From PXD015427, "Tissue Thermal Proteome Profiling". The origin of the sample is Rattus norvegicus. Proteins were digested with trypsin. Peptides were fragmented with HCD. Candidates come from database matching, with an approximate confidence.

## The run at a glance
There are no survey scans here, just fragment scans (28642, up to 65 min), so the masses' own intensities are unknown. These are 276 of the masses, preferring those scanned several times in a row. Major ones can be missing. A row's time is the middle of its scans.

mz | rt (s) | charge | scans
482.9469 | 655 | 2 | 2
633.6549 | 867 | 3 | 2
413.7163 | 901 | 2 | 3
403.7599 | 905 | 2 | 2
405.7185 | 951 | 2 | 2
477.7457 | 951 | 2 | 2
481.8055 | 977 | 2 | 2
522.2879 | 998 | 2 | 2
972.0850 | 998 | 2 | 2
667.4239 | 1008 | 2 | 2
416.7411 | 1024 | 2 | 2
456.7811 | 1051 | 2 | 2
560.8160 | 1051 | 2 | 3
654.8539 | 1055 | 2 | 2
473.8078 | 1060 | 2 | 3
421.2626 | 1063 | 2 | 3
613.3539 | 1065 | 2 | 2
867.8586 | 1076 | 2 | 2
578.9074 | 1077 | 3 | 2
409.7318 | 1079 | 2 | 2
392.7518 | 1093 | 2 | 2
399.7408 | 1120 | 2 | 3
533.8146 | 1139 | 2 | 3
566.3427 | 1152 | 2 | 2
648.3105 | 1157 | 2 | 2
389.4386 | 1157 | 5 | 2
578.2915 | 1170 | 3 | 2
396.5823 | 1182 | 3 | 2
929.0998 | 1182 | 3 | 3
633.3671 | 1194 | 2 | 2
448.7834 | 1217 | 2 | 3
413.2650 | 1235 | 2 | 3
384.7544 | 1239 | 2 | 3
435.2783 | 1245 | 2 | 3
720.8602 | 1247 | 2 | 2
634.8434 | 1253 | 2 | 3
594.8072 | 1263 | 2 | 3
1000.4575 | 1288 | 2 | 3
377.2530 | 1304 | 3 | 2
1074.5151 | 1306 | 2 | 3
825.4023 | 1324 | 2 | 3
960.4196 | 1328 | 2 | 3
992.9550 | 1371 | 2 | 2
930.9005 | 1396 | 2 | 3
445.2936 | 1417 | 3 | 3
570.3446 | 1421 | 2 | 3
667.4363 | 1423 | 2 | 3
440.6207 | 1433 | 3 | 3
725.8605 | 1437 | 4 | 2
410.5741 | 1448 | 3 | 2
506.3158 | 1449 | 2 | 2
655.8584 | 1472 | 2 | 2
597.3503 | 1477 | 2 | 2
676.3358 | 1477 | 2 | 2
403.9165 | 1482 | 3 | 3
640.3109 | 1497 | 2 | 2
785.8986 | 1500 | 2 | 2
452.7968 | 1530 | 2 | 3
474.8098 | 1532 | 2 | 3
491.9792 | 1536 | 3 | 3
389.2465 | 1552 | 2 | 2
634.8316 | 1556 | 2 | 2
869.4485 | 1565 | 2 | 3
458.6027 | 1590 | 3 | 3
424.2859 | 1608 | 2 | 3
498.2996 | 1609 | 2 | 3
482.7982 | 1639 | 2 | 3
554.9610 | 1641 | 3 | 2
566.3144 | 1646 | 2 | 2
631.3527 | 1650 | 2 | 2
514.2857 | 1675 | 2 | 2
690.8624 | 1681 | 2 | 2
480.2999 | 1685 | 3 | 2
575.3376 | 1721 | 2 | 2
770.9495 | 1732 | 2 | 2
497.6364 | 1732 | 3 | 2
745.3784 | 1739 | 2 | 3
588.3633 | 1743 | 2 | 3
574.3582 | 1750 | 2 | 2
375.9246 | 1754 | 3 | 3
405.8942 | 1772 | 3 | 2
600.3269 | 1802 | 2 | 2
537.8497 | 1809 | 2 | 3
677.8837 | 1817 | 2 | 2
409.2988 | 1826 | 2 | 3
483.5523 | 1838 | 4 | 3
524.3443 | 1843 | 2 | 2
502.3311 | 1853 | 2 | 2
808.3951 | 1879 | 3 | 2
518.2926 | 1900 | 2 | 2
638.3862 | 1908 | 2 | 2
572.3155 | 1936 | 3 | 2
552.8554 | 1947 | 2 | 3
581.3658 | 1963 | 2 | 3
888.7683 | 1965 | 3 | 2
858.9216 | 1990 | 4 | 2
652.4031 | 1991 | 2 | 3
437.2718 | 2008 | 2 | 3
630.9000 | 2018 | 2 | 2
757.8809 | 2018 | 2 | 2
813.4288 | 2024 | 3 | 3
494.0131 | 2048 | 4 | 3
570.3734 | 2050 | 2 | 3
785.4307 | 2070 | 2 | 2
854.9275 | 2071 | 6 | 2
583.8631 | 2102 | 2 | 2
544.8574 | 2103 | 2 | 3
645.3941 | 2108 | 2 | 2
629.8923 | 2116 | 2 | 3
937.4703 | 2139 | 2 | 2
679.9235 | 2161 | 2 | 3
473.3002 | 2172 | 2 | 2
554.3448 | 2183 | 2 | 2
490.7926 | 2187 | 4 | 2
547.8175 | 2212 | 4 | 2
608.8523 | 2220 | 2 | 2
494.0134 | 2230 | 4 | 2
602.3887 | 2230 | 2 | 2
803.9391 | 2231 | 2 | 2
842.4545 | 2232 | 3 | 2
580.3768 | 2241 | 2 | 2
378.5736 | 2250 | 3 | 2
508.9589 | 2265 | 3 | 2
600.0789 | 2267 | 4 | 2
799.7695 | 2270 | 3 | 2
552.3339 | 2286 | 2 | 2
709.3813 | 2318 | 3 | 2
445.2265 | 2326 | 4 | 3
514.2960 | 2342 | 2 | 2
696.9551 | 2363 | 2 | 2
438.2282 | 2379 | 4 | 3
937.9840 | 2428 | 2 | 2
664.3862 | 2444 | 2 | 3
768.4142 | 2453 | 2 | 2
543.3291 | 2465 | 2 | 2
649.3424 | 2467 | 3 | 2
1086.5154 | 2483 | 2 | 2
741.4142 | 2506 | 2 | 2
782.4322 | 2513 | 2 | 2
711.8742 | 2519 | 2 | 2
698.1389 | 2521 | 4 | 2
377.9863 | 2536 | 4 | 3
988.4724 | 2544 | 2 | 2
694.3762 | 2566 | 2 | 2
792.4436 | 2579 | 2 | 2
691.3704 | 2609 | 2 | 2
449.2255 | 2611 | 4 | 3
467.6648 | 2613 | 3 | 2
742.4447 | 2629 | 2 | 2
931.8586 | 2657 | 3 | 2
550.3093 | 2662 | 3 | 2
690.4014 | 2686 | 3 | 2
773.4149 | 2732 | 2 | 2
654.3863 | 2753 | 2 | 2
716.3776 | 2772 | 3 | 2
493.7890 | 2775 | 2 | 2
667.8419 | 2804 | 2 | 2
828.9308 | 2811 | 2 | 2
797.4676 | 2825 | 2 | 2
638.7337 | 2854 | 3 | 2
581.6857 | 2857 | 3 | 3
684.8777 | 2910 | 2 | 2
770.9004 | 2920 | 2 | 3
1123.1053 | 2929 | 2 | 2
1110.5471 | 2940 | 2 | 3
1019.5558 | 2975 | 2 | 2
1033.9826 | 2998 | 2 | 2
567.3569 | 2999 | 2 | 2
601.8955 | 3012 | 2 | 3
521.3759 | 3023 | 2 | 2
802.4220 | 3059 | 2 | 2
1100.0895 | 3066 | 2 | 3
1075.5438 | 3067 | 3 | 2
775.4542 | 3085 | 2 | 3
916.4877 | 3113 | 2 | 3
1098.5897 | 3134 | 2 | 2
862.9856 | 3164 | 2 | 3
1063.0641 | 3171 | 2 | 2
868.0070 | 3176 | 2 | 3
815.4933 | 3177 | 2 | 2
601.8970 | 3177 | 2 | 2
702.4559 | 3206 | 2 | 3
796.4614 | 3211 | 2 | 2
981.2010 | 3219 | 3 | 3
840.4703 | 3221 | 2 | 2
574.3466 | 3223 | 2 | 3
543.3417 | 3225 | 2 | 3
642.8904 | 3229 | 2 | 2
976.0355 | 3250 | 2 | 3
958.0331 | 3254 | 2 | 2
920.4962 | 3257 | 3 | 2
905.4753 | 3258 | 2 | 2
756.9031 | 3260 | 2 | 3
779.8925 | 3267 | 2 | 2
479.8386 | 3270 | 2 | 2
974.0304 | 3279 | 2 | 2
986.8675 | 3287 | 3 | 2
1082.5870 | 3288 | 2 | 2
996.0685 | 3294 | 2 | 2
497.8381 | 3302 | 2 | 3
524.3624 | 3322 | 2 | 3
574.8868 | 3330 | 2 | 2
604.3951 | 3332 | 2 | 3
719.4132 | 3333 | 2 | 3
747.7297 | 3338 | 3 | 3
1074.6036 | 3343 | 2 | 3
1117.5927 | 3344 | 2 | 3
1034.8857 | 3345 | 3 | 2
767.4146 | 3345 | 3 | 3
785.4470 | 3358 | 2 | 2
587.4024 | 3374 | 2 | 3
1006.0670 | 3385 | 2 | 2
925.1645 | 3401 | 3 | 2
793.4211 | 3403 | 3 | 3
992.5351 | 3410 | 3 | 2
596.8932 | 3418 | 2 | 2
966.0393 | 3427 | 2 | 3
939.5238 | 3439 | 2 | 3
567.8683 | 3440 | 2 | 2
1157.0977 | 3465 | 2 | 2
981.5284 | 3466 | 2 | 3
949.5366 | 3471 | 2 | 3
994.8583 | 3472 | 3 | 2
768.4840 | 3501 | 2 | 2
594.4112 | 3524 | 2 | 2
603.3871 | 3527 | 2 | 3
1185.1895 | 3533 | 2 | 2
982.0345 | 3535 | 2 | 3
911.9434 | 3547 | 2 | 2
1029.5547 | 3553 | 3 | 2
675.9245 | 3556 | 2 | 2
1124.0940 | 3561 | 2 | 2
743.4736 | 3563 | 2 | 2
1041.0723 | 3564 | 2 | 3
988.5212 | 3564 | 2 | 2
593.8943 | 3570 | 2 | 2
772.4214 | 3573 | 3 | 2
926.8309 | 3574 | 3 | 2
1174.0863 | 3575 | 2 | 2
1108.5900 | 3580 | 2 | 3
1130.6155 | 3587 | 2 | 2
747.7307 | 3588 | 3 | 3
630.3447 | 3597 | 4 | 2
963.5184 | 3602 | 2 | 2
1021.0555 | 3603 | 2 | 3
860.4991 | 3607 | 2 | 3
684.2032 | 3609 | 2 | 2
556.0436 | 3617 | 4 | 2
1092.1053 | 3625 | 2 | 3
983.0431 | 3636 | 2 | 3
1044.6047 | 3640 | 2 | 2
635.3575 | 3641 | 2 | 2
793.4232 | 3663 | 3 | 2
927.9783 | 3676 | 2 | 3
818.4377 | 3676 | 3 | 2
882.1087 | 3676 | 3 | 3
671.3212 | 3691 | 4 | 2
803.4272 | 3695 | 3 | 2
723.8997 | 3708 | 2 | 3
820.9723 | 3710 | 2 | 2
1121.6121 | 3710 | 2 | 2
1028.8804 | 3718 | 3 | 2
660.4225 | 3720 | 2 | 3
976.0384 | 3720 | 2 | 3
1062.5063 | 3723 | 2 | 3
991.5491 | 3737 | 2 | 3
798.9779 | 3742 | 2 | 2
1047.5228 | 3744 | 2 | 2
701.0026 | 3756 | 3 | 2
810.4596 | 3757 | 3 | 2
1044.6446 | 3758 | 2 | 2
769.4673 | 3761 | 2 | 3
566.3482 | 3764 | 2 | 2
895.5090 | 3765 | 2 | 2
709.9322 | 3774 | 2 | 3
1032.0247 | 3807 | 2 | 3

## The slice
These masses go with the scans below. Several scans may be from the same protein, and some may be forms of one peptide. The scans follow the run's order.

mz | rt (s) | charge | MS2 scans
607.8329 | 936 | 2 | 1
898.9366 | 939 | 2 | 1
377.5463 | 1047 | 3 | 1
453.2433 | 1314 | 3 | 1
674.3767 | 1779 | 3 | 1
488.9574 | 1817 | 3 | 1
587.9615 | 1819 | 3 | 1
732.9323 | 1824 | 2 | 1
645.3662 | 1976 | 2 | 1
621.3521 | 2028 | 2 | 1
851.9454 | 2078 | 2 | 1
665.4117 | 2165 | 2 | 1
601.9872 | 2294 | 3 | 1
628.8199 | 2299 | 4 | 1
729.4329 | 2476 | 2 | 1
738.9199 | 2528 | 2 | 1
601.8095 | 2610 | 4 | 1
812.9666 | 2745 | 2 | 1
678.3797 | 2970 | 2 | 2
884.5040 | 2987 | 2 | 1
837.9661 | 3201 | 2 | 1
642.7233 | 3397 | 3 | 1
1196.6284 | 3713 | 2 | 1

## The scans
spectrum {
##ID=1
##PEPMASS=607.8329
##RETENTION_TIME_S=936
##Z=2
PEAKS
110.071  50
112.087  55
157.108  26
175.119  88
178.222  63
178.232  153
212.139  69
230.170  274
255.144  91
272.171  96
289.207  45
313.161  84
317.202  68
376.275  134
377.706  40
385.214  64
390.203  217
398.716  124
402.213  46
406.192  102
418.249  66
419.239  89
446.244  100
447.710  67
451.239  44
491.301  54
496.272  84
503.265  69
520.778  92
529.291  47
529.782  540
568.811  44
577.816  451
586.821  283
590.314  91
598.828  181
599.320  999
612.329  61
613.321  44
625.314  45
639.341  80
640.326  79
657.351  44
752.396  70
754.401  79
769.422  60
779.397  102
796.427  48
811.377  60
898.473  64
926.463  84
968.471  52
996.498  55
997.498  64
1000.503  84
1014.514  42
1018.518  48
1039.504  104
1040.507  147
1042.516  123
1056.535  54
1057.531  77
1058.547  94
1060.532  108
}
Annotation:
* 175.119 = y1+ +R
* 272.171 = y2+ +P
* 419.239 = y3+ +F
* 769.422 = y6+ +GHR
* 385.214 = y6++
* 317.202 = b1+ +(tmt)-S
* 446.244 = b2+ +E
* 503.265 = b3+ +G
* 640.326 = b4+ +H
* 796.427 = b5+ +R
* 398.716 = b5++
* 520.778 = b7++ +FP
* 157.108 = y1-H2O+
* 255.144 = y2-NH3+
* 402.213 = y3-NH3+
* 752.396 = y6-NH3+
* 779.397 = b5-NH3+
* 390.203 = b5-NH3++
* 926.463 = b6-NH3+
* 289.207 = a1+
* 418.249 = a2+
* 612.329 = a4+
* 598.828 = parent-H2O++
* 599.320 = parent-NH3++
* 110.071 = imm H
* 112.087 = imm R-NH3
* 230.170 = whole tag
Best match: (tmt)-SEGHRFPR - 99%
Protein: Aminoacylase-1A (Acy1a, Q6AYS7)

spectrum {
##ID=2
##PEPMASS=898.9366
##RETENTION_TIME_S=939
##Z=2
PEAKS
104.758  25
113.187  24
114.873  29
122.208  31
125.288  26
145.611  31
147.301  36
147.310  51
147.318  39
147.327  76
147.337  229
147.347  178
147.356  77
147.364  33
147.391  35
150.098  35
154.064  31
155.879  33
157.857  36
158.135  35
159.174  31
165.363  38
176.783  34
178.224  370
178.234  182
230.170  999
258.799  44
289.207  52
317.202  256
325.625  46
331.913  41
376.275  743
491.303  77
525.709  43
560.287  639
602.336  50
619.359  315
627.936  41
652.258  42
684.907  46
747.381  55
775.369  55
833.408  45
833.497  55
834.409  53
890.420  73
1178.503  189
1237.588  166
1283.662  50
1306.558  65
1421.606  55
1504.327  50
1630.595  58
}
Annotation:
* 376.275 = y1+ +K(tmt)
* 491.303 = y2+ +D
* 619.359 = y3+ +Q
* 1237.588 = y10+
* 317.202 = b1+ +(tmt)-S
* 560.287 = b3+ +QD
* 775.369 = b6+ +GGT
* 1178.503 = b10+
* 1306.558 = b11+ +Q
* 1421.606 = b12+ +D
* 602.336 = y3-NH3+
* 289.207 = a1+
* 747.381 = a6+
* 890.420 = parent-NH3++
* 230.170 = whole tag
Best match: (tmt)-SQDGGTSSNDQDK(tmt) - 99%
Protein: Reproductive homeobox 8 (Rhoxf8, A0A8J8XQI4)

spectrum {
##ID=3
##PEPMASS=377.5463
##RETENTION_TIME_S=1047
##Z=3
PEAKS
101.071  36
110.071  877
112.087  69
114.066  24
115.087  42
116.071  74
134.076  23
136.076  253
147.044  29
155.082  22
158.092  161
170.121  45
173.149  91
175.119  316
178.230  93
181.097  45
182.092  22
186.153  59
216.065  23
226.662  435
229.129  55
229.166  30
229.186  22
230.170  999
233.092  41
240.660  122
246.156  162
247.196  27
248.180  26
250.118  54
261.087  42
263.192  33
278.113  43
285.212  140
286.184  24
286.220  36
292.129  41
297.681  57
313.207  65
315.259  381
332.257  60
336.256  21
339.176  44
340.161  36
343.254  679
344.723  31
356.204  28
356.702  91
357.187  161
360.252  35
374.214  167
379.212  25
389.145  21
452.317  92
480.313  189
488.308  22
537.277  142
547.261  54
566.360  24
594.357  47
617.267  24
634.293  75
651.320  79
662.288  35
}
Annotation:
* 175.119 = y1+ +R
* 246.156 = y2+ +A
* 374.214 = y3+ +Q
* 537.277 = y4+ +Y
* 651.320 = y5+ +N
* 343.254 = b1+ +(tmt)-L
* 480.313 = b2+ +H
* 240.660 = b2++
* 594.357 = b3+ +N
* 297.681 = b3++
* 379.212 = b4++ +Y
* 158.092 = y1-NH3+
* 229.129 = y2-NH3+
* 356.204 = y3-H2O+
* 357.187 = y3-NH3+
* 634.293 = y5-NH3+
* 315.259 = a1+
* 452.317 = a2+
* 566.360 = a3+
* 250.118 = int NY-CO
* 278.113 = int NY
* 292.129 = int YQ
* 101.071 = imm Q
* 110.071 = imm H
* 112.087 = imm R-NH3
* 136.076 = imm Y
* 230.170 = whole tag
Best match: (tmt)-LHNYQAR - 99%
Protein: Sad1 and UNC84 domain containing 3 (Sun3, A0ABK0LWX8)

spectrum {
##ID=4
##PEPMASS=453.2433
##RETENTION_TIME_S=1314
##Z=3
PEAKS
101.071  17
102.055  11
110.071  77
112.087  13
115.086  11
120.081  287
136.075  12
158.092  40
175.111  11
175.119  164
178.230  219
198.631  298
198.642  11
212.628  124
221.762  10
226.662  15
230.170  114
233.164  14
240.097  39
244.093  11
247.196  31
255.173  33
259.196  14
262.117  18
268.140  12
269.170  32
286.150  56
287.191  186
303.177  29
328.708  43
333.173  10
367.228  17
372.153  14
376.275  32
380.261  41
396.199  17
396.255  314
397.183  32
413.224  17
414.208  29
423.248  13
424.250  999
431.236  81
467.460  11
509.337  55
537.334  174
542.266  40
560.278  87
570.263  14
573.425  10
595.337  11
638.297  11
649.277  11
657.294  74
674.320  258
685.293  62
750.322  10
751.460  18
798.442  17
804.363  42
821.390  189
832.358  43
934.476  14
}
Annotation:
* 175.119 = y1+ +R
* 303.177 = y2+ +Q
* 431.236 = y3+ +Q
* 560.278 = y4+ +E
* 674.320 = y5+ +N
* 821.390 = y6+ +F
* 934.476 = y7+ +L
* 287.191 = b1+ +(tmt)-G
* 424.250 = b2+ +H
* 212.628 = b2++
* 537.334 = b3+ +L
* 269.170 = b3++
* 798.442 = b5+ +FN
* 158.092 = y1-NH3+
* 286.150 = y2-NH3+
* 413.224 = y3-H2O+
* 414.208 = y3-NH3+
* 542.266 = y4-H2O+
* 657.294 = y5-NH3+
* 804.363 = y6-NH3+
* 259.196 = a1+
* 396.255 = a2+
* 509.337 = a3+
* 244.093 = int NE
* 262.117 = int FN
* 372.153 = int NEQ
* 101.071 = imm Q
* 102.055 = imm E
* 110.071 = imm H
* 112.087 = imm R-NH3
* 120.081 = imm F
* 230.170 = whole tag
Best match: (tmt)-GHLFNEQQR - 99%
Protein: Radial spoke head 10 homolog B (Rsph10b, Q66HB5)

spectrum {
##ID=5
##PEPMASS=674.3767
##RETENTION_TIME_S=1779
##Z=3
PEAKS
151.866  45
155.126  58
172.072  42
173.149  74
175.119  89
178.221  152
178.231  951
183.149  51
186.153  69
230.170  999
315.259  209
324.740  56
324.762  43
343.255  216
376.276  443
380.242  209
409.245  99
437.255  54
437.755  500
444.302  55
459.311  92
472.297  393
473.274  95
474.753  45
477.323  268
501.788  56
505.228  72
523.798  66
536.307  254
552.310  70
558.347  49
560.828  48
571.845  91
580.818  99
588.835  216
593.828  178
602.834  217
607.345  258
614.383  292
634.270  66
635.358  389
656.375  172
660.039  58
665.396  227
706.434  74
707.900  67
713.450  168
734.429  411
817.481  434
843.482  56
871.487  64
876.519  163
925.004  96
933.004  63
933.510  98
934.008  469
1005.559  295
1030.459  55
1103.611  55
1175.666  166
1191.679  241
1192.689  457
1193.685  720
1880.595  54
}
Annotation:
* 376.276 = y1+ +K(tmt)
* 536.307 = y2+ +C(cam)
* 607.345 = y3+ +A
* 817.481 = y5+ +PL
* 409.245 = y5++
* 380.242 = b3++ +(tmt)-GK(tmt)D
* 437.755 = b4++ +D
* 473.274 = b5++ +A
* 523.798 = b6++ +T
* 1103.611 = b7+ +G
* 552.310 = b7++
* 602.834 = b8++ +T
* 707.900 = b10++ +PL
* 593.828 = b8-H2O++
* 230.170 = whole tag
Best match: (tmt)-GK(tmt)DDATGTPLAC(cam)K(tmt) - 90%
Protein: Dynein axonemal heavy chain 3 (Dnah3, A0A8I6GLR7)

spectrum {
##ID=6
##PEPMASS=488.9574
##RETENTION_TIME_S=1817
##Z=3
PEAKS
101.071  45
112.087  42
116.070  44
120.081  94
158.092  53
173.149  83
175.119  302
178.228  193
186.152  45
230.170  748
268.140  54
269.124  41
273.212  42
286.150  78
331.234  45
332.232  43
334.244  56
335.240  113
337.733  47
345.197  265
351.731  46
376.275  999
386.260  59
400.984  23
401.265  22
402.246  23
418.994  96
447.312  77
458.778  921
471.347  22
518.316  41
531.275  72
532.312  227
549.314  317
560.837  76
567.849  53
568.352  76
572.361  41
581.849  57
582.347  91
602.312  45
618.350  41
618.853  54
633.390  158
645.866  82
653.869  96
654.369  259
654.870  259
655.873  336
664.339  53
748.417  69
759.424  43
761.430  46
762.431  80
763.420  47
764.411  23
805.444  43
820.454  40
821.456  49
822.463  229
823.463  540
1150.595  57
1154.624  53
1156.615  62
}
Annotation:
* 175.119 = y1+ +R
* 402.246 = y3+ +VQ
* 549.314 = y4+ +F
* 664.339 = y5+ +D
* 560.837 = y7++ +K(tmt)V
* 345.197 = b1+ +(tmt)-D
* 351.731 = b2++ +K(tmt)
* 401.265 = b3++ +V
* 458.778 = b4++ +D
* 532.312 = b5++ +F
* 581.849 = b6++ +V
* 158.092 = y1-NH3+
* 286.150 = y2-NH3+
* 572.361 = int K(tmt)VD
* 101.071 = imm Q
* 112.087 = imm R-NH3
* 120.081 = imm F
* 230.170 = whole tag
Best match: (tmt)-DK(tmt)VDFVQR - 99%
Protein: Inhibitor of carbonic anhydrase (Inhca, A0ABK0LXQ3)

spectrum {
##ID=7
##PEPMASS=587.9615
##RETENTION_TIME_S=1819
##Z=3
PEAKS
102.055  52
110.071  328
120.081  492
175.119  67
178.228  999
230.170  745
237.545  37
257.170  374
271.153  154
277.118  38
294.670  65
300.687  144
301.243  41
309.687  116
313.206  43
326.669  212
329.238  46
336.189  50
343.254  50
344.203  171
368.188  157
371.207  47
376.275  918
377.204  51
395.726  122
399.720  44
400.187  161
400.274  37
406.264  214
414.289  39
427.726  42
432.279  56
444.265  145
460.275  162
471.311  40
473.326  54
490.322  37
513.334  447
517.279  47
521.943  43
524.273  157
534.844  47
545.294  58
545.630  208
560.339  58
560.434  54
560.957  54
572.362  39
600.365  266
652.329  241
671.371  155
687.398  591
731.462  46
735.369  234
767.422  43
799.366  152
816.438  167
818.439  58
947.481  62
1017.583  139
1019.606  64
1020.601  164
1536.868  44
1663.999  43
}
Annotation:
* 376.275 = y1+ +K(tmt)
* 513.334 = y2+ +H
* 257.170 = y2++
* 600.365 = y3+ +S
* 300.687 = y3++
* 687.398 = y4+ +S
* 344.203 = y4++
* 816.438 = y5+ +E
* 377.204 = b1+ +(tmt)-M(ox)
* 524.273 = b2+ +F
* 652.329 = b3+ +Q
* 799.366 = b4+ +M(ox)
* 399.720 = y5-H2O++
* 460.275 = b2-CH4SO+
* 735.369 = b4-CH4SO+
* 277.118 = int FE
* 102.055 = imm E
* 110.071 = imm H
* 120.081 = imm F
* 230.170 = whole tag
Best match: (tmt)-M(ox)FQM(ox)FESSHK(tmt) - 99%
Protein: Inhibitor of carbonic anhydrase (Inhca, A0ABK0LXQ3)

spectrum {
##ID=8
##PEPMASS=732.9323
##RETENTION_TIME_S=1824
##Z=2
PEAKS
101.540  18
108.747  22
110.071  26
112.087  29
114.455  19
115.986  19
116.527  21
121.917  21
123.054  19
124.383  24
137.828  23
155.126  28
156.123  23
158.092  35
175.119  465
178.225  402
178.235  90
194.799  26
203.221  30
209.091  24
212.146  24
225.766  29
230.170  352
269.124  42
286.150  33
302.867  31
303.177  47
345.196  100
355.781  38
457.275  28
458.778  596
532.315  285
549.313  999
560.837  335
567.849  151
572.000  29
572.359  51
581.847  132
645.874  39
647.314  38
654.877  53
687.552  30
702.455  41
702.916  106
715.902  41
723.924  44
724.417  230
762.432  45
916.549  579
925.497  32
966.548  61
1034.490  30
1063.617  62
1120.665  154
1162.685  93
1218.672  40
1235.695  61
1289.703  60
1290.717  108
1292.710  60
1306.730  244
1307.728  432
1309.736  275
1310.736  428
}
The same neutral mass as scan 6, at another charge and at about the same time. The peaks in common include that scan's b1+, b4++, b5++, b6++, y1+, y4+ and y7++.
Annotation:
* 175.119 = y1+ +R
* 303.177 = y2+ +Q
* 549.313 = y4+ +FV
* 1120.665 = y7+ +K(tmt)VD
* 560.837 = y7++
* 345.196 = b1+ +(tmt)-D
* 702.455 = b2+ +K(tmt)
* 916.549 = b4+ +VD
* 458.778 = b4++
* 1063.617 = b5+ +F
* 532.315 = b5++
* 1162.685 = b6+ +V
* 581.847 = b6++
* 645.874 = b7++ +Q
* 158.092 = y1-NH3+
* 286.150 = y2-NH3+
* 647.314 = y5-NH3+
* 723.924 = parent-H2O++
* 724.417 = parent-NH3++
* 572.359 = int K(tmt)VD
* 112.087 = imm R-NH3
* 230.170 = whole tag
Best match: (tmt)-DK(tmt)VDFVQR - 98%
Protein: Inhibitor of carbonic anhydrase (Inhca, A0ABK0LXQ3)

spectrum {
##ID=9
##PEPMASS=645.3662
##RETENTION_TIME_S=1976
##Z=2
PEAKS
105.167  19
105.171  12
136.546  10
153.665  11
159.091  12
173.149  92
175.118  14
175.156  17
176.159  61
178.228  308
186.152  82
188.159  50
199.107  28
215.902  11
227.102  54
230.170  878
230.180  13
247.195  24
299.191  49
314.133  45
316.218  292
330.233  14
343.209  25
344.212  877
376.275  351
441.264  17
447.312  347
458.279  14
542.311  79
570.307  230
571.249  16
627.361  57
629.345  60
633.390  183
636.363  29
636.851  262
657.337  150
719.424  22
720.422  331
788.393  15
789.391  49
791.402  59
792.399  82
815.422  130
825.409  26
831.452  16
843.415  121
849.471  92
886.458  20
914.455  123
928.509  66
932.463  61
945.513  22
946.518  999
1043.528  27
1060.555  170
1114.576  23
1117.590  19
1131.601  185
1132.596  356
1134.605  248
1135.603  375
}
Annotation:
* 376.275 = y1+ +K(tmt)
* 447.312 = y2+ +A
* 633.390 = y3+ +W
* 720.422 = y4+ +S
* 849.471 = y5+ +E
* 946.518 = y6+ +P
* 344.212 = b1+ +(tmt)-N
* 441.264 = b2+ +P
* 570.307 = b3+ +E
* 657.337 = b4+ +S
* 843.415 = b5+ +W
* 914.455 = b6+ +A
* 831.452 = y5-H2O+
* 928.509 = y6-H2O+
* 825.409 = b5-H2O+
* 316.218 = a1+
* 542.311 = a3+
* 629.345 = a4+
* 815.422 = a5+
* 886.458 = a6+
* 636.363 = parent-H2O++
* 636.851 = parent-NH3++
* 199.107 = int PE-CO
* 227.102 = int PE
* 314.133 = int PES
* 571.249 = int PESWA
* 159.091 = imm W
* 230.170 = whole tag
Best match: (tmt)-NPESWAK(tmt) - 99%
Protein: Inhibitor of carbonic anhydrase (Inhca, A0ABK0LXQ3)

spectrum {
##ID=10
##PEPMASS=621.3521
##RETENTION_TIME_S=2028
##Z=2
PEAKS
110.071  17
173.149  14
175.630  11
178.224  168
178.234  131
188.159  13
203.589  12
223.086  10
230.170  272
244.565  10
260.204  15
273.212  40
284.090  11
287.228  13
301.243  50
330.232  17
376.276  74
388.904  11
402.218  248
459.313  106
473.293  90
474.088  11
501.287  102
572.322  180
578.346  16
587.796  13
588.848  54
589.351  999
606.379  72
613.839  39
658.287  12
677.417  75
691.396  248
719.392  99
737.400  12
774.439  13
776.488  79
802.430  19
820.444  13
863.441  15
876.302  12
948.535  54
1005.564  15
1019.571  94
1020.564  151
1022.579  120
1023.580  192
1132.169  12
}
Annotation:
* 376.276 = y1+ +K(tmt)
* 402.218 = b2+ +(tmt)-GD
* 501.287 = b3+ +V
* 572.322 = b4+ +A
* 719.392 = b5+ +F
* 459.313 = y2-CH4SO+
* 606.379 = y3-CH4SO+
* 677.417 = y4-CH4SO+
* 776.488 = y5-CH4SO+
* 802.430 = b6-CH4SO+
* 473.293 = a3+
* 691.396 = a5+
* 589.351 = parent-CH4SO++
* 230.170 = whole tag
Best match: (tmt)-GDVAFM(ox)K(tmt) - 98%
Protein: Inhibitor of carbonic anhydrase (Inhca, A0ABK0LXQ3)

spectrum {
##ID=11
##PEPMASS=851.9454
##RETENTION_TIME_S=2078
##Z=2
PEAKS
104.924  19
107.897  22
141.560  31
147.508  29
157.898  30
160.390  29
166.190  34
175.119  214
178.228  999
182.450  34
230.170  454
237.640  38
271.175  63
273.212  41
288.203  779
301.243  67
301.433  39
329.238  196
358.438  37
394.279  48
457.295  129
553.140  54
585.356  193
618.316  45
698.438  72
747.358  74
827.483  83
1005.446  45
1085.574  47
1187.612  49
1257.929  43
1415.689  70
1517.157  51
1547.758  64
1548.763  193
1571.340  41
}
Annotation:
* 175.119 = y1+ +R
* 288.203 = y2+ +L
* 618.316 = y5+ +NTD
* 747.358 = y6+ +E
* 1005.446 = y8+ +EE
* 329.238 = b1+ +(tmt)-V
* 457.295 = b2+ +Q
* 585.356 = b3+ +Q
* 698.438 = b4+ +L
* 827.483 = b5+ +E
* 1085.574 = b7+ +EE
* 1415.689 = b10+ +NTD
* 271.175 = y2-NH3+
* 301.243 = a1+
* 230.170 = whole tag
Best match: (tmt)-VQQLEEENTDLR - 99%
Protein: Rab11 family-interacting protein 4 (Rab11fip4, D3ZHE5)

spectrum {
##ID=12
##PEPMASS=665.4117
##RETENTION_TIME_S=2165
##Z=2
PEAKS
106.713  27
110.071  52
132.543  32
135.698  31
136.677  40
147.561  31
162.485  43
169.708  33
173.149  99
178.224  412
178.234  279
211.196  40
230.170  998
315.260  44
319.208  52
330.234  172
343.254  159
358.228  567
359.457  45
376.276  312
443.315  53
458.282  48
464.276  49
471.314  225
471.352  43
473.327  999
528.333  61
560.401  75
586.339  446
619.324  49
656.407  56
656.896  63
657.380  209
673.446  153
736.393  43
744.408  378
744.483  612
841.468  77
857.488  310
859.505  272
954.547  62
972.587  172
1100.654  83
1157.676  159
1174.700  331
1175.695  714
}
Annotation:
* 376.276 = y1+ +K(tmt)
* 473.327 = y2+ +P
* 673.446 = y4+ +SL
* 859.505 = y6+ +GE
* 972.587 = y7+ +I
* 358.228 = b1+ +(tmt)-Q
* 471.314 = b2+ +I
* 528.333 = b3+ +G
* 657.380 = b4+ +E
* 744.408 = b5+ +S
* 857.488 = b6+ +L
* 954.547 = b7+ +P
* 330.234 = a1+
* 443.315 = a2+
* 656.407 = parent-H2O++
* 656.896 = parent-NH3++
* 230.170 = whole tag
Best match: (tmt)-QIGESLPK(tmt) - 99%
Protein: Dynein axonemal heavy chain 3 (Dnah3, A0A8I6GLR7)

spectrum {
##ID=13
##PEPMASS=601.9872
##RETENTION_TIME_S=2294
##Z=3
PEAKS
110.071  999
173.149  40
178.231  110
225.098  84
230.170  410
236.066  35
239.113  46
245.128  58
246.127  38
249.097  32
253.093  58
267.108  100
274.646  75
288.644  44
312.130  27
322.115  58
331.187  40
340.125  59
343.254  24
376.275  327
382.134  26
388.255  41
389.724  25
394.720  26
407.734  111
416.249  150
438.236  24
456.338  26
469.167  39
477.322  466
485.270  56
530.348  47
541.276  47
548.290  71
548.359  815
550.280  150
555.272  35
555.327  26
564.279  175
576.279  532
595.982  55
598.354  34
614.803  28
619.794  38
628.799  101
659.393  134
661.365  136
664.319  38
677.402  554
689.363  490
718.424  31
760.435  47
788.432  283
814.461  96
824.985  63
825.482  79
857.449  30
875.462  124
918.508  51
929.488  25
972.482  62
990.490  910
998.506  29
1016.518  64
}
Annotation:
* 376.275 = y1+ +K(tmt)
* 477.322 = y2+ +T
* 548.359 = y3+ +A
* 677.402 = y4+ +E
* 814.461 = y5+ +H
* 407.734 = y5++
* 929.488 = y6+ +D
* 1016.518 = y7+ +S
* 416.249 = b1+ +(tmt)-W
* 576.279 = b2+ +C(cam)
* 689.363 = b3+ +I
* 788.432 = b4+ +V
* 875.462 = b5+ +S
* 990.490 = b6+ +D
* 564.279 = b7++ +H
* 628.799 = b8++ +E
* 664.319 = b9++ +A
* 530.348 = y3-H2O+
* 659.393 = y4-H2O+
* 998.506 = y7-H2O+
* 857.449 = b5-H2O+
* 972.482 = b6-H2O+
* 555.272 = b7-H2O++
* 619.794 = b8-H2O++
* 388.255 = a1+
* 661.365 = a3+
* 760.435 = a4+
* 595.982 = parent-H2O+++
* 225.098 = int DH-CO
* 239.113 = int HE-CO
* 249.097 = int HE-H2O
* 253.093 = int DH
* 267.108 = int HE
* 322.115 = int SDH-H2O
* 340.125 = int SDH
* 382.134 = int DHE
* 469.167 = int SDHE
* 110.071 = imm H
* 230.170 = whole tag
Best match: (tmt)-WC(cam)IVSDHEATK(tmt) - 99%
Protein: Inhibitor of carbonic anhydrase (Inhca, A0ABK0LXQ3)

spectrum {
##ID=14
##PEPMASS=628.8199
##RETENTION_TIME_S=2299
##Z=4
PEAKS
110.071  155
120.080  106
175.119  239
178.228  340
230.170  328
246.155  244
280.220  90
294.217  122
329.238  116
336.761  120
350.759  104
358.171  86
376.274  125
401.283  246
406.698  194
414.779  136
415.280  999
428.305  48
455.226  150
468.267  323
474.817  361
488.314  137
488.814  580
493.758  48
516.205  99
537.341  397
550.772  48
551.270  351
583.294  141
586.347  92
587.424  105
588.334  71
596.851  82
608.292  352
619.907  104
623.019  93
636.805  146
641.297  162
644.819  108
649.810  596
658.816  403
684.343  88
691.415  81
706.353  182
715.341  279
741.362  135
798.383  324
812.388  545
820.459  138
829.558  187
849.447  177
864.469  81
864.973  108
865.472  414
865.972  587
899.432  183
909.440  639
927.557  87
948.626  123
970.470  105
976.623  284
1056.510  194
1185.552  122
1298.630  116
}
Annotation:
* 175.119 = y1+ +R
* 468.267 = y4+ +GHV
* 583.294 = y5+ +D
* 684.343 = y6+ +T
* 741.362 = y7+ +G
* 798.383 = y8+ +G
* 899.432 = y9+ +T
* 970.470 = y10+ +A
* 329.238 = b1+ +(tmt)-V
* 428.305 = b2+ +V
* 588.334 = b3+ +C(cam)
* 849.447 = b5+ +FN
* 493.758 = b6++ +H
* 551.270 = b7++ +D
* 608.292 = b8++ +N
* 658.816 = b9++ +T
* 649.810 = b9-H2O++
* 706.353 = b10-H2O++
* 110.071 = imm H
* 120.080 = imm F
* 230.170 = whole tag
Best match: (tmt)-VVC(cam)FNHDNTLLATGGTDGHVR - 99%
Protein: Prolactin regulatory element-binding protein (rCG_62389, A6HAA2)
Apparently also in the isolation window: (tmt)-K(tmt)IEFPPPNEEAR [z=3] - y2+ 246.155, y7+ 812.388, b3+ 829.558, y8+ 909.440, b4+ 976.623, y9+ 1056.510, y10+ 1185.552, y11+ 1298.630

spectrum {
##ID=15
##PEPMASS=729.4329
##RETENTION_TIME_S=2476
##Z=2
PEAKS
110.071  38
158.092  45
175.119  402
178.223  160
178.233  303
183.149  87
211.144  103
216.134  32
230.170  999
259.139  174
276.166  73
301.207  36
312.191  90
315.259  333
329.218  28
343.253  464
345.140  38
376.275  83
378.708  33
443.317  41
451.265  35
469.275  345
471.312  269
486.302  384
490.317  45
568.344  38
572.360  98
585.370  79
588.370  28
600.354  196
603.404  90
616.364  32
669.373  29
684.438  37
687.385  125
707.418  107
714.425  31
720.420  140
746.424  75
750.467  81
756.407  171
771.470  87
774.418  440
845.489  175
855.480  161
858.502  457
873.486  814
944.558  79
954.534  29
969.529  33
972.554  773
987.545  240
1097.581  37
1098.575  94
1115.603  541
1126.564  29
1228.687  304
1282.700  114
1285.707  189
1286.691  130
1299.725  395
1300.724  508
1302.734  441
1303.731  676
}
Annotation:
* 175.119 = y1+ +R
* 276.166 = y2+ +T
* 486.302 = y4+ +PL
* 585.370 = y5+ +V
* 684.438 = y6+ +V
* 771.470 = y7+ +S
* 858.502 = y8+ +S
* 987.545 = y9+ +E
* 1115.603 = y10+ +Q
* 343.253 = b1+ +(tmt)-L
* 471.312 = b2+ +Q
* 600.354 = b3+ +E
* 687.385 = b4+ +S
* 774.418 = b5+ +S
* 873.486 = b6+ +V
* 972.554 = b7+ +V
* 158.092 = y1-NH3+
* 259.139 = y2-NH3+
* 469.275 = y4-NH3+
* 568.344 = y5-NH3+
* 969.529 = y9-H2O+
* 1098.575 = y10-NH3+
* 669.373 = b4-H2O+
* 756.407 = b5-H2O+
* 855.480 = b6-H2O+
* 954.534 = b7-H2O+
* 315.259 = a1+
* 443.317 = a2+
* 572.360 = a3+
* 746.424 = a5+
* 845.489 = a6+
* 944.558 = a7+
* 720.420 = parent-H2O++
* 183.149 = int PL-CO
* 211.144 = int PL
* 312.191 = int PLT
* 345.140 = int QES
* 230.170 = whole tag
Best match: (tmt)-LQESSVVPLTR - 99%
Protein: 8-oxo-dGDP phosphatase NUDT18 (Nudt18, Q641Y7)

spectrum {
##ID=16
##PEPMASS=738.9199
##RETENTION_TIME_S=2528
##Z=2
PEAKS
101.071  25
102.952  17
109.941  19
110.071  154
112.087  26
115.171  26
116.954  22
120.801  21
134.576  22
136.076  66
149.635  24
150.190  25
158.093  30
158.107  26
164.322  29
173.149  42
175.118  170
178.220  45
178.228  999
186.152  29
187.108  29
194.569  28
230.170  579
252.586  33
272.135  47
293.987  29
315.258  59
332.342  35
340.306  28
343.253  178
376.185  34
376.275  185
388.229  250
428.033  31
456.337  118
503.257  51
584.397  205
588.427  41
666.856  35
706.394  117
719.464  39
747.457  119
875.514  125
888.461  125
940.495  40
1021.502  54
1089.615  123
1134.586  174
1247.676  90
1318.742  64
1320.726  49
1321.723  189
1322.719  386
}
Annotation:
* 175.118 = y1+ +R
* 388.229 = y3+ +VN
* 503.257 = y4+ +D
* 1021.502 = y8+
* 1134.586 = y9+ +I
* 343.253 = b1+ +(tmt)-L
* 456.337 = b2+ +I
* 584.397 = b3+ +Q
* 747.457 = b4+ +Y
* 875.514 = b5+ +Q
* 1089.615 = b7+ +VD
* 158.093 = y1-NH3+
* 272.135 = y2-NH3+
* 315.258 = a1+
* 719.464 = a4+
* 101.071 = imm Q
* 112.087 = imm R-NH3
* 136.076 = imm Y
* 230.170 = whole tag
Best match: (tmt)-LIQYQVDVNR - 99%
Protein: Dynein axonemal heavy chain 3 (Dnah3, A0A8I6GLR7)

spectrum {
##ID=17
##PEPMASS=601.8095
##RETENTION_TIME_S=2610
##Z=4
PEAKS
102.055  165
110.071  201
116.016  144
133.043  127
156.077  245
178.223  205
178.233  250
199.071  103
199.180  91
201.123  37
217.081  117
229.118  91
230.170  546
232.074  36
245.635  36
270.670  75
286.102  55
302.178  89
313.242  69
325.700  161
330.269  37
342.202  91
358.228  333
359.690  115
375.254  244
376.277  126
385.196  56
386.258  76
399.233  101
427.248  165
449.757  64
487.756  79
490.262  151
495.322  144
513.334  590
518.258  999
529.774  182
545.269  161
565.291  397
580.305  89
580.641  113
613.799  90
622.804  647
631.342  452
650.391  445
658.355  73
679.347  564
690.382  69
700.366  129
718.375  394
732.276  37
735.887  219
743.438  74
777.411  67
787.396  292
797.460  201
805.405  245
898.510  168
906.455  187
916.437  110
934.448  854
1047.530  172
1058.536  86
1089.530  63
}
Annotation:
* 156.077 = y1+ +H
* 513.334 = y2+ +K(tmt)
* 650.391 = y3+ +H
* 325.700 = y3++
* 797.460 = y4+ +F
* 399.233 = y4++
* 898.510 = y5+ +T
* 449.757 = y5++
* 1058.536 = y6+ +C(cam)
* 529.774 = y6++
* 565.291 = y7++ +A
* 622.804 = y8++ +D
* 679.347 = y9++ +L
* 735.887 = y10++ +L
* 358.228 = b1+ +(tmt)-Q
* 518.258 = b2+ +C(cam)
* 631.342 = b3+ +L
* 718.375 = b4+ +S
* 805.405 = b5+ +S
* 934.448 = b6+ +E
* 1047.530 = b7+ +L
* 495.322 = y2-H2O+
* 613.799 = y8-H2O++
* 700.366 = b4-H2O+
* 787.396 = b5-H2O+
* 916.437 = b6-H2O+
* 490.262 = a2+
* 690.382 = a4+
* 777.411 = a5+
* 906.455 = a6+
* 199.071 = int SE-H2O
* 201.123 = int LS
* 217.081 = int SE
* 229.118 = int LD
* 232.074 = int AC(cam)
* 342.202 = int LLD
* 743.438 = int TFHK(tmt)
* 102.055 = imm E
* 110.071 = imm H
* 133.043 = imm C(cam)
* 230.170 = whole tag
Best match: (tmt)-QC(cam)LSSELLDAC(cam)TFHK(tmt)H - 99%
Protein: Inhibitor of carbonic anhydrase (Inhca, A0ABK0LXQ3)

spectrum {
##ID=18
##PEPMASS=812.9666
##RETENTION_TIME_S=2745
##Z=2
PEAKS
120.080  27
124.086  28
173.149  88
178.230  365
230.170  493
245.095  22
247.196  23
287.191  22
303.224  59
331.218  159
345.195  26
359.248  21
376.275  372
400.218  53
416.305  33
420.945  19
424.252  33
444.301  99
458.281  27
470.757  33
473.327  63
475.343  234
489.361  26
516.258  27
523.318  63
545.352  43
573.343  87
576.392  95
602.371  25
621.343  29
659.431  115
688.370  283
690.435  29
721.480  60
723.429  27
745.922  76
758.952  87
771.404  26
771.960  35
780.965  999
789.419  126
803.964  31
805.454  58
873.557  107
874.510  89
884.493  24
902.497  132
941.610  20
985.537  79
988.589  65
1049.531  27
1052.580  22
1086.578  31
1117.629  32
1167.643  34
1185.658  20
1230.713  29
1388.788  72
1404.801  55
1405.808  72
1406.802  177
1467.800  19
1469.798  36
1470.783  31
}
Annotation:
* 376.275 = y1+ +K(tmt)
* 475.343 = y2+ +V
* 576.392 = y3+ +T
* 723.429 = y4+ +M(ox)
* 1052.580 = y7+ +DTL
* 331.218 = b1+ +(tmt)-T
* 444.301 = b2+ +I
* 573.343 = b3+ +E
* 688.370 = b4+ +D
* 789.419 = b5+ +T
* 902.497 = b6+ +L
* 1049.531 = b7+ +M(ox)
* 359.248 = y1-NH3+
* 659.431 = y4-CH4SO+
* 873.557 = y6-CH4SO+
* 988.589 = y7-CH4SO+
* 1117.629 = y8-CH4SO+
* 1230.713 = y9-CH4SO+
* 771.404 = b5-H2O+
* 884.493 = b6-H2O+
* 985.537 = b7-CH4SO+
* 1185.658 = b9-CH4SO+
* 303.224 = a1+
* 416.305 = a2+
* 545.352 = a3+
* 874.510 = a6+
* 780.965 = parent-CH4SO++
* 803.964 = parent-H2O++
* 230.170 = whole tag
Best match: (tmt)-TIEDTLM(ox)TVK(tmt) - 99%
Protein: Arfaptin-1 (Arfip1, Q9JHU5)

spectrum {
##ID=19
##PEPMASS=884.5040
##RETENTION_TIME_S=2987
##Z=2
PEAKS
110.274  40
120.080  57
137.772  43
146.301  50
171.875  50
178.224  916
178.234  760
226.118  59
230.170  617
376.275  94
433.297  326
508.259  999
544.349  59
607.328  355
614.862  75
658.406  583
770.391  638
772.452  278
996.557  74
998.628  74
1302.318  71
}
Annotation:
* 376.275 = y1+ +K(tmt)
* 433.297 = y2+ +G
* 658.406 = y4+ +PQ
* 772.452 = y5+ +N
* 998.628 = y7+ +LI
* 508.259 = b2+ +(tmt)-YD
* 607.328 = b3+ +V
* 770.391 = b4+ +Y
* 996.557 = b6+ +LI
* 226.118 = int PQ
* 230.170 = whole tag
Best match: (tmt)-YDVYLINPQGK(tmt) - 99%
Protein: Methyl-CpG-binding protein 2 (Mecp2, Q00566)

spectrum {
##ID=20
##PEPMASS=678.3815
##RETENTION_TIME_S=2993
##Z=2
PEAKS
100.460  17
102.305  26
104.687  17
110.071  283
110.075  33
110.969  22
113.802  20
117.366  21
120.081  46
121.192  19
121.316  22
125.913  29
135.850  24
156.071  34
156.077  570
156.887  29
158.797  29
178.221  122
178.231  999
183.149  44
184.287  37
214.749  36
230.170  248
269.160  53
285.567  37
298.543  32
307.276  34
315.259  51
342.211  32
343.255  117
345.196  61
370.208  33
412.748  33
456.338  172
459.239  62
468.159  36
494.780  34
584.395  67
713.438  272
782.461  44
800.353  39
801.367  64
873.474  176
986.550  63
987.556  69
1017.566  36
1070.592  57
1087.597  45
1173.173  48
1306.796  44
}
Annotation:
* 156.077 = y1+ +H
* 269.160 = y2+ +L
* 370.208 = y3+ +T
* 343.255 = b1+ +(tmt)-L
* 456.338 = b2+ +L
* 584.395 = b3+ +Q
* 713.438 = b4+ +E
* 873.474 = b5+ +C(cam)
* 986.550 = b6+ +L
* 1087.597 = b7+ +T
* 315.259 = a1+
* 110.071 = imm H
* 230.170 = whole tag
* 987.556 = b6+ M+1
Best match: (tmt)-LLQEC(cam)LTLH - 99%
Protein: 8-oxo-dGDP phosphatase NUDT18 (Nudt18, Q641Y7)

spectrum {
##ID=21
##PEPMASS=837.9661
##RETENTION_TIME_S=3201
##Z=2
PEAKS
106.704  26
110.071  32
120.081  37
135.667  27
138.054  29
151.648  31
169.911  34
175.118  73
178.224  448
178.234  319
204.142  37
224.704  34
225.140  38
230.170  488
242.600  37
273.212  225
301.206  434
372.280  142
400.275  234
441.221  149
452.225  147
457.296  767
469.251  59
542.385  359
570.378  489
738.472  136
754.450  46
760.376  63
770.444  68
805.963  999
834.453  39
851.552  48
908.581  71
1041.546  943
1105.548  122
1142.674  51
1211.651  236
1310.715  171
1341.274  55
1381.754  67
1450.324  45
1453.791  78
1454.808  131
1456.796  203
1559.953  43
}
Annotation:
* 175.118 = y1+ +R
* 1105.548 = y10+
* 301.206 = b1+ +(tmt)-A
* 400.275 = b2+ +V
* 457.296 = b3+ +G
* 570.378 = b4+ +I
* 738.472 = b6+ +PA
* 851.552 = b7+ +L
* 908.581 = b8+ +G
* 1142.674 = b10+ +FS
* 469.251 = y4-CH4SO+
* 760.376 = y7-CH4SO+
* 1041.546 = y10-CH4SO+
* 1211.651 = y12-CH4SO+
* 1310.715 = y13-CH4SO+
* 273.212 = a1+
* 372.280 = a2+
* 542.385 = a4+
* 805.963 = parent-CH4SO++
* 120.081 = imm F
* 230.170 = whole tag
Best match: (tmt)-AVGIPALGFSPM(ox)NR - 99%
Protein: Aminoacylase-1A (Acy1a, Q6AYS7) (or a close relative)

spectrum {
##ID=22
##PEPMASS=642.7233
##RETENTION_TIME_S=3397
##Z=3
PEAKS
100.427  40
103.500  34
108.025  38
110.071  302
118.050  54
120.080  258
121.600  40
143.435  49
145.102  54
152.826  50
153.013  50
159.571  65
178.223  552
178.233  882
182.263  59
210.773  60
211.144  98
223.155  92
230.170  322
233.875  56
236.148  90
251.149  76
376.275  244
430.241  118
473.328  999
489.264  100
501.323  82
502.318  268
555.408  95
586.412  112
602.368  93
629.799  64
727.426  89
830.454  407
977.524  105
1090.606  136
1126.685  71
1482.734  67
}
Annotation:
* 376.275 = y1+ +K(tmt)
* 473.328 = y2+ +P
* 586.412 = y3+ +L
* 501.323 = b3+ +(tmt)-SAI
* 602.368 = b4+ +T
* 830.454 = b6+ +NN
* 977.524 = b7+ +F
* 1090.606 = b8+ +L
* 727.426 = b11++ +LHL
* 211.144 = int LP
* 223.155 = int LH-CO
* 251.149 = int LH
* 110.071 = imm H
* 120.080 = imm F
* 230.170 = whole tag
Best match: (tmt)-SAITNNFLLHLPK(tmt) - 99%
Protein: Dynein axonemal heavy chain 3 (Dnah3, A0A8I6GLR7)

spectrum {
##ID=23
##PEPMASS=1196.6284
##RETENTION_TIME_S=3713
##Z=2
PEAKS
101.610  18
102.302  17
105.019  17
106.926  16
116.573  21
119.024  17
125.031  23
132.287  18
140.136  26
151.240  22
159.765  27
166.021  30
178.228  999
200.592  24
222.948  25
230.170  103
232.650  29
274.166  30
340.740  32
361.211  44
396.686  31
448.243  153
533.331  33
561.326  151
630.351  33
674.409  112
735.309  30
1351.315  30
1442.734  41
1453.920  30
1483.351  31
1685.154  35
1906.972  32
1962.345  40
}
Annotation:
* 630.351 = y6+
* 361.211 = b1+ +(tmt)-M
* 448.243 = b2+ +S
* 561.326 = b3+ +L
* 674.409 = b4+ +I
* 533.331 = a3+
* 230.170 = whole tag
Best match: (tmt)-MSLIFEPADLEQASPATVSR with an M+1 precursor - 80%; anything else - 20%
Protein: Dynein axonemal heavy chain 3 (Dnah3, A0A8I6GLR7), if the peptide is right

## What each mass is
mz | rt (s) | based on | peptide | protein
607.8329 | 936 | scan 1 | (tmt)-SEGHRFPR | Acy1a
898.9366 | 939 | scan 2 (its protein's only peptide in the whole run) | (tmt)-SQDGGTSSNDQDK(tmt) | Rhoxf8 (rests on one peptide)
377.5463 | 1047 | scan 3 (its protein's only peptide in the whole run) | (tmt)-LHNYQAR | Sun3 (rests on one peptide)
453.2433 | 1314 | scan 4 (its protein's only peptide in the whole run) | (tmt)-GHLFNEQQR | Rsph10b (rests on one peptide)
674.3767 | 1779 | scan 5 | (tmt)-GK(tmt)DDATGTPLAC(cam)K(tmt) | Dnah3
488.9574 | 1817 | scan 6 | (tmt)-DK(tmt)VDFVQR | Inhca
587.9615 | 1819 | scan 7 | (tmt)-M(ox)FQM(ox)FESSHK(tmt) | Inhca
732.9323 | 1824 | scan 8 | (tmt)-DK(tmt)VDFVQR | Inhca
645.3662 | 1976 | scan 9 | (tmt)-NPESWAK(tmt) | Inhca
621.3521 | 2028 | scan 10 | (tmt)-GDVAFM(ox)K(tmt) | Inhca
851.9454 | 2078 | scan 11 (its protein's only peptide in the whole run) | (tmt)-VQQLEEENTDLR | Rab11fip4 (rests on one peptide)
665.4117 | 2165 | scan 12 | (tmt)-QIGESLPK(tmt) | Dnah3
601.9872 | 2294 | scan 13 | (tmt)-WC(cam)IVSDHEATK(tmt) | Inhca
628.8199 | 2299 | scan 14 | (tmt)-VVC(cam)FNHDNTLLATGGTDGHVR | Prolactin regulatory element-binding protein (A6HAA2)
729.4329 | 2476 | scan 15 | (tmt)-LQESSVVPLTR | Nudt18
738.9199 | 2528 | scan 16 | (tmt)-LIQYQVDVNR | Dnah3
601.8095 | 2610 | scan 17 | (tmt)-QC(cam)LSSELLDAC(cam)TFHK(tmt)H | Inhca
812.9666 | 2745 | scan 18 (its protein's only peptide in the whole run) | (tmt)-TIEDTLM(ox)TVK(tmt) | Arfip1 (rests on one peptide)
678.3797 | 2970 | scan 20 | (tmt)-LLQEC(cam)LTLH | Nudt18
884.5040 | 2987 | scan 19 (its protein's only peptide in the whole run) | (tmt)-YDVYLINPQGK(tmt) | Mecp2 (rests on one peptide)
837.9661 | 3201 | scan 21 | (tmt)-AVGIPALGFSPM(ox)NR | Acy1a (or a close relative)
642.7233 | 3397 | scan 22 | (tmt)-SAITNNFLLHLPK(tmt) | Dnah3
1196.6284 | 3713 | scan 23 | (tmt)-MSLIFEPADLEQASPATVSR with an M+1 precursor (uncertain) | Dnah3, if the peptide is right

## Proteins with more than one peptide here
- Scans 1 and 21: 2 peptides of Aminoacylase-1A (Acy1a, Q6AYS7). These scans cover residues 130-137 and 354-367 of its 408 residues. 1 of the peptides could also come from a close relative.
- Scans 5, 12, 16 and 22: 4 peptides of Dynein axonemal heavy chain 3 (Dnah3, A0A8I6GLR7). These scans cover residues 138-150, 625-634, 2034-2046 and 3986-3993 of its 4069 residues. Scan 23 may belong here too.
- Scans 6, 7, 8, 9, 10, 13 and 17: 6 peptides of Inhibitor of carbonic anhydrase (Inhca, A0ABK0LXQ3). These scans cover residues 135-145, 658-664, 676-682, 722-729, 747-756 and 793-808 of its 808 residues.
- Scans 15 and 20: 2 peptides of 8-oxo-dGDP phosphatase NUDT18 (Nudt18, Q641Y7). These scans cover residues 237-245 and 313-323 of its 323 residues.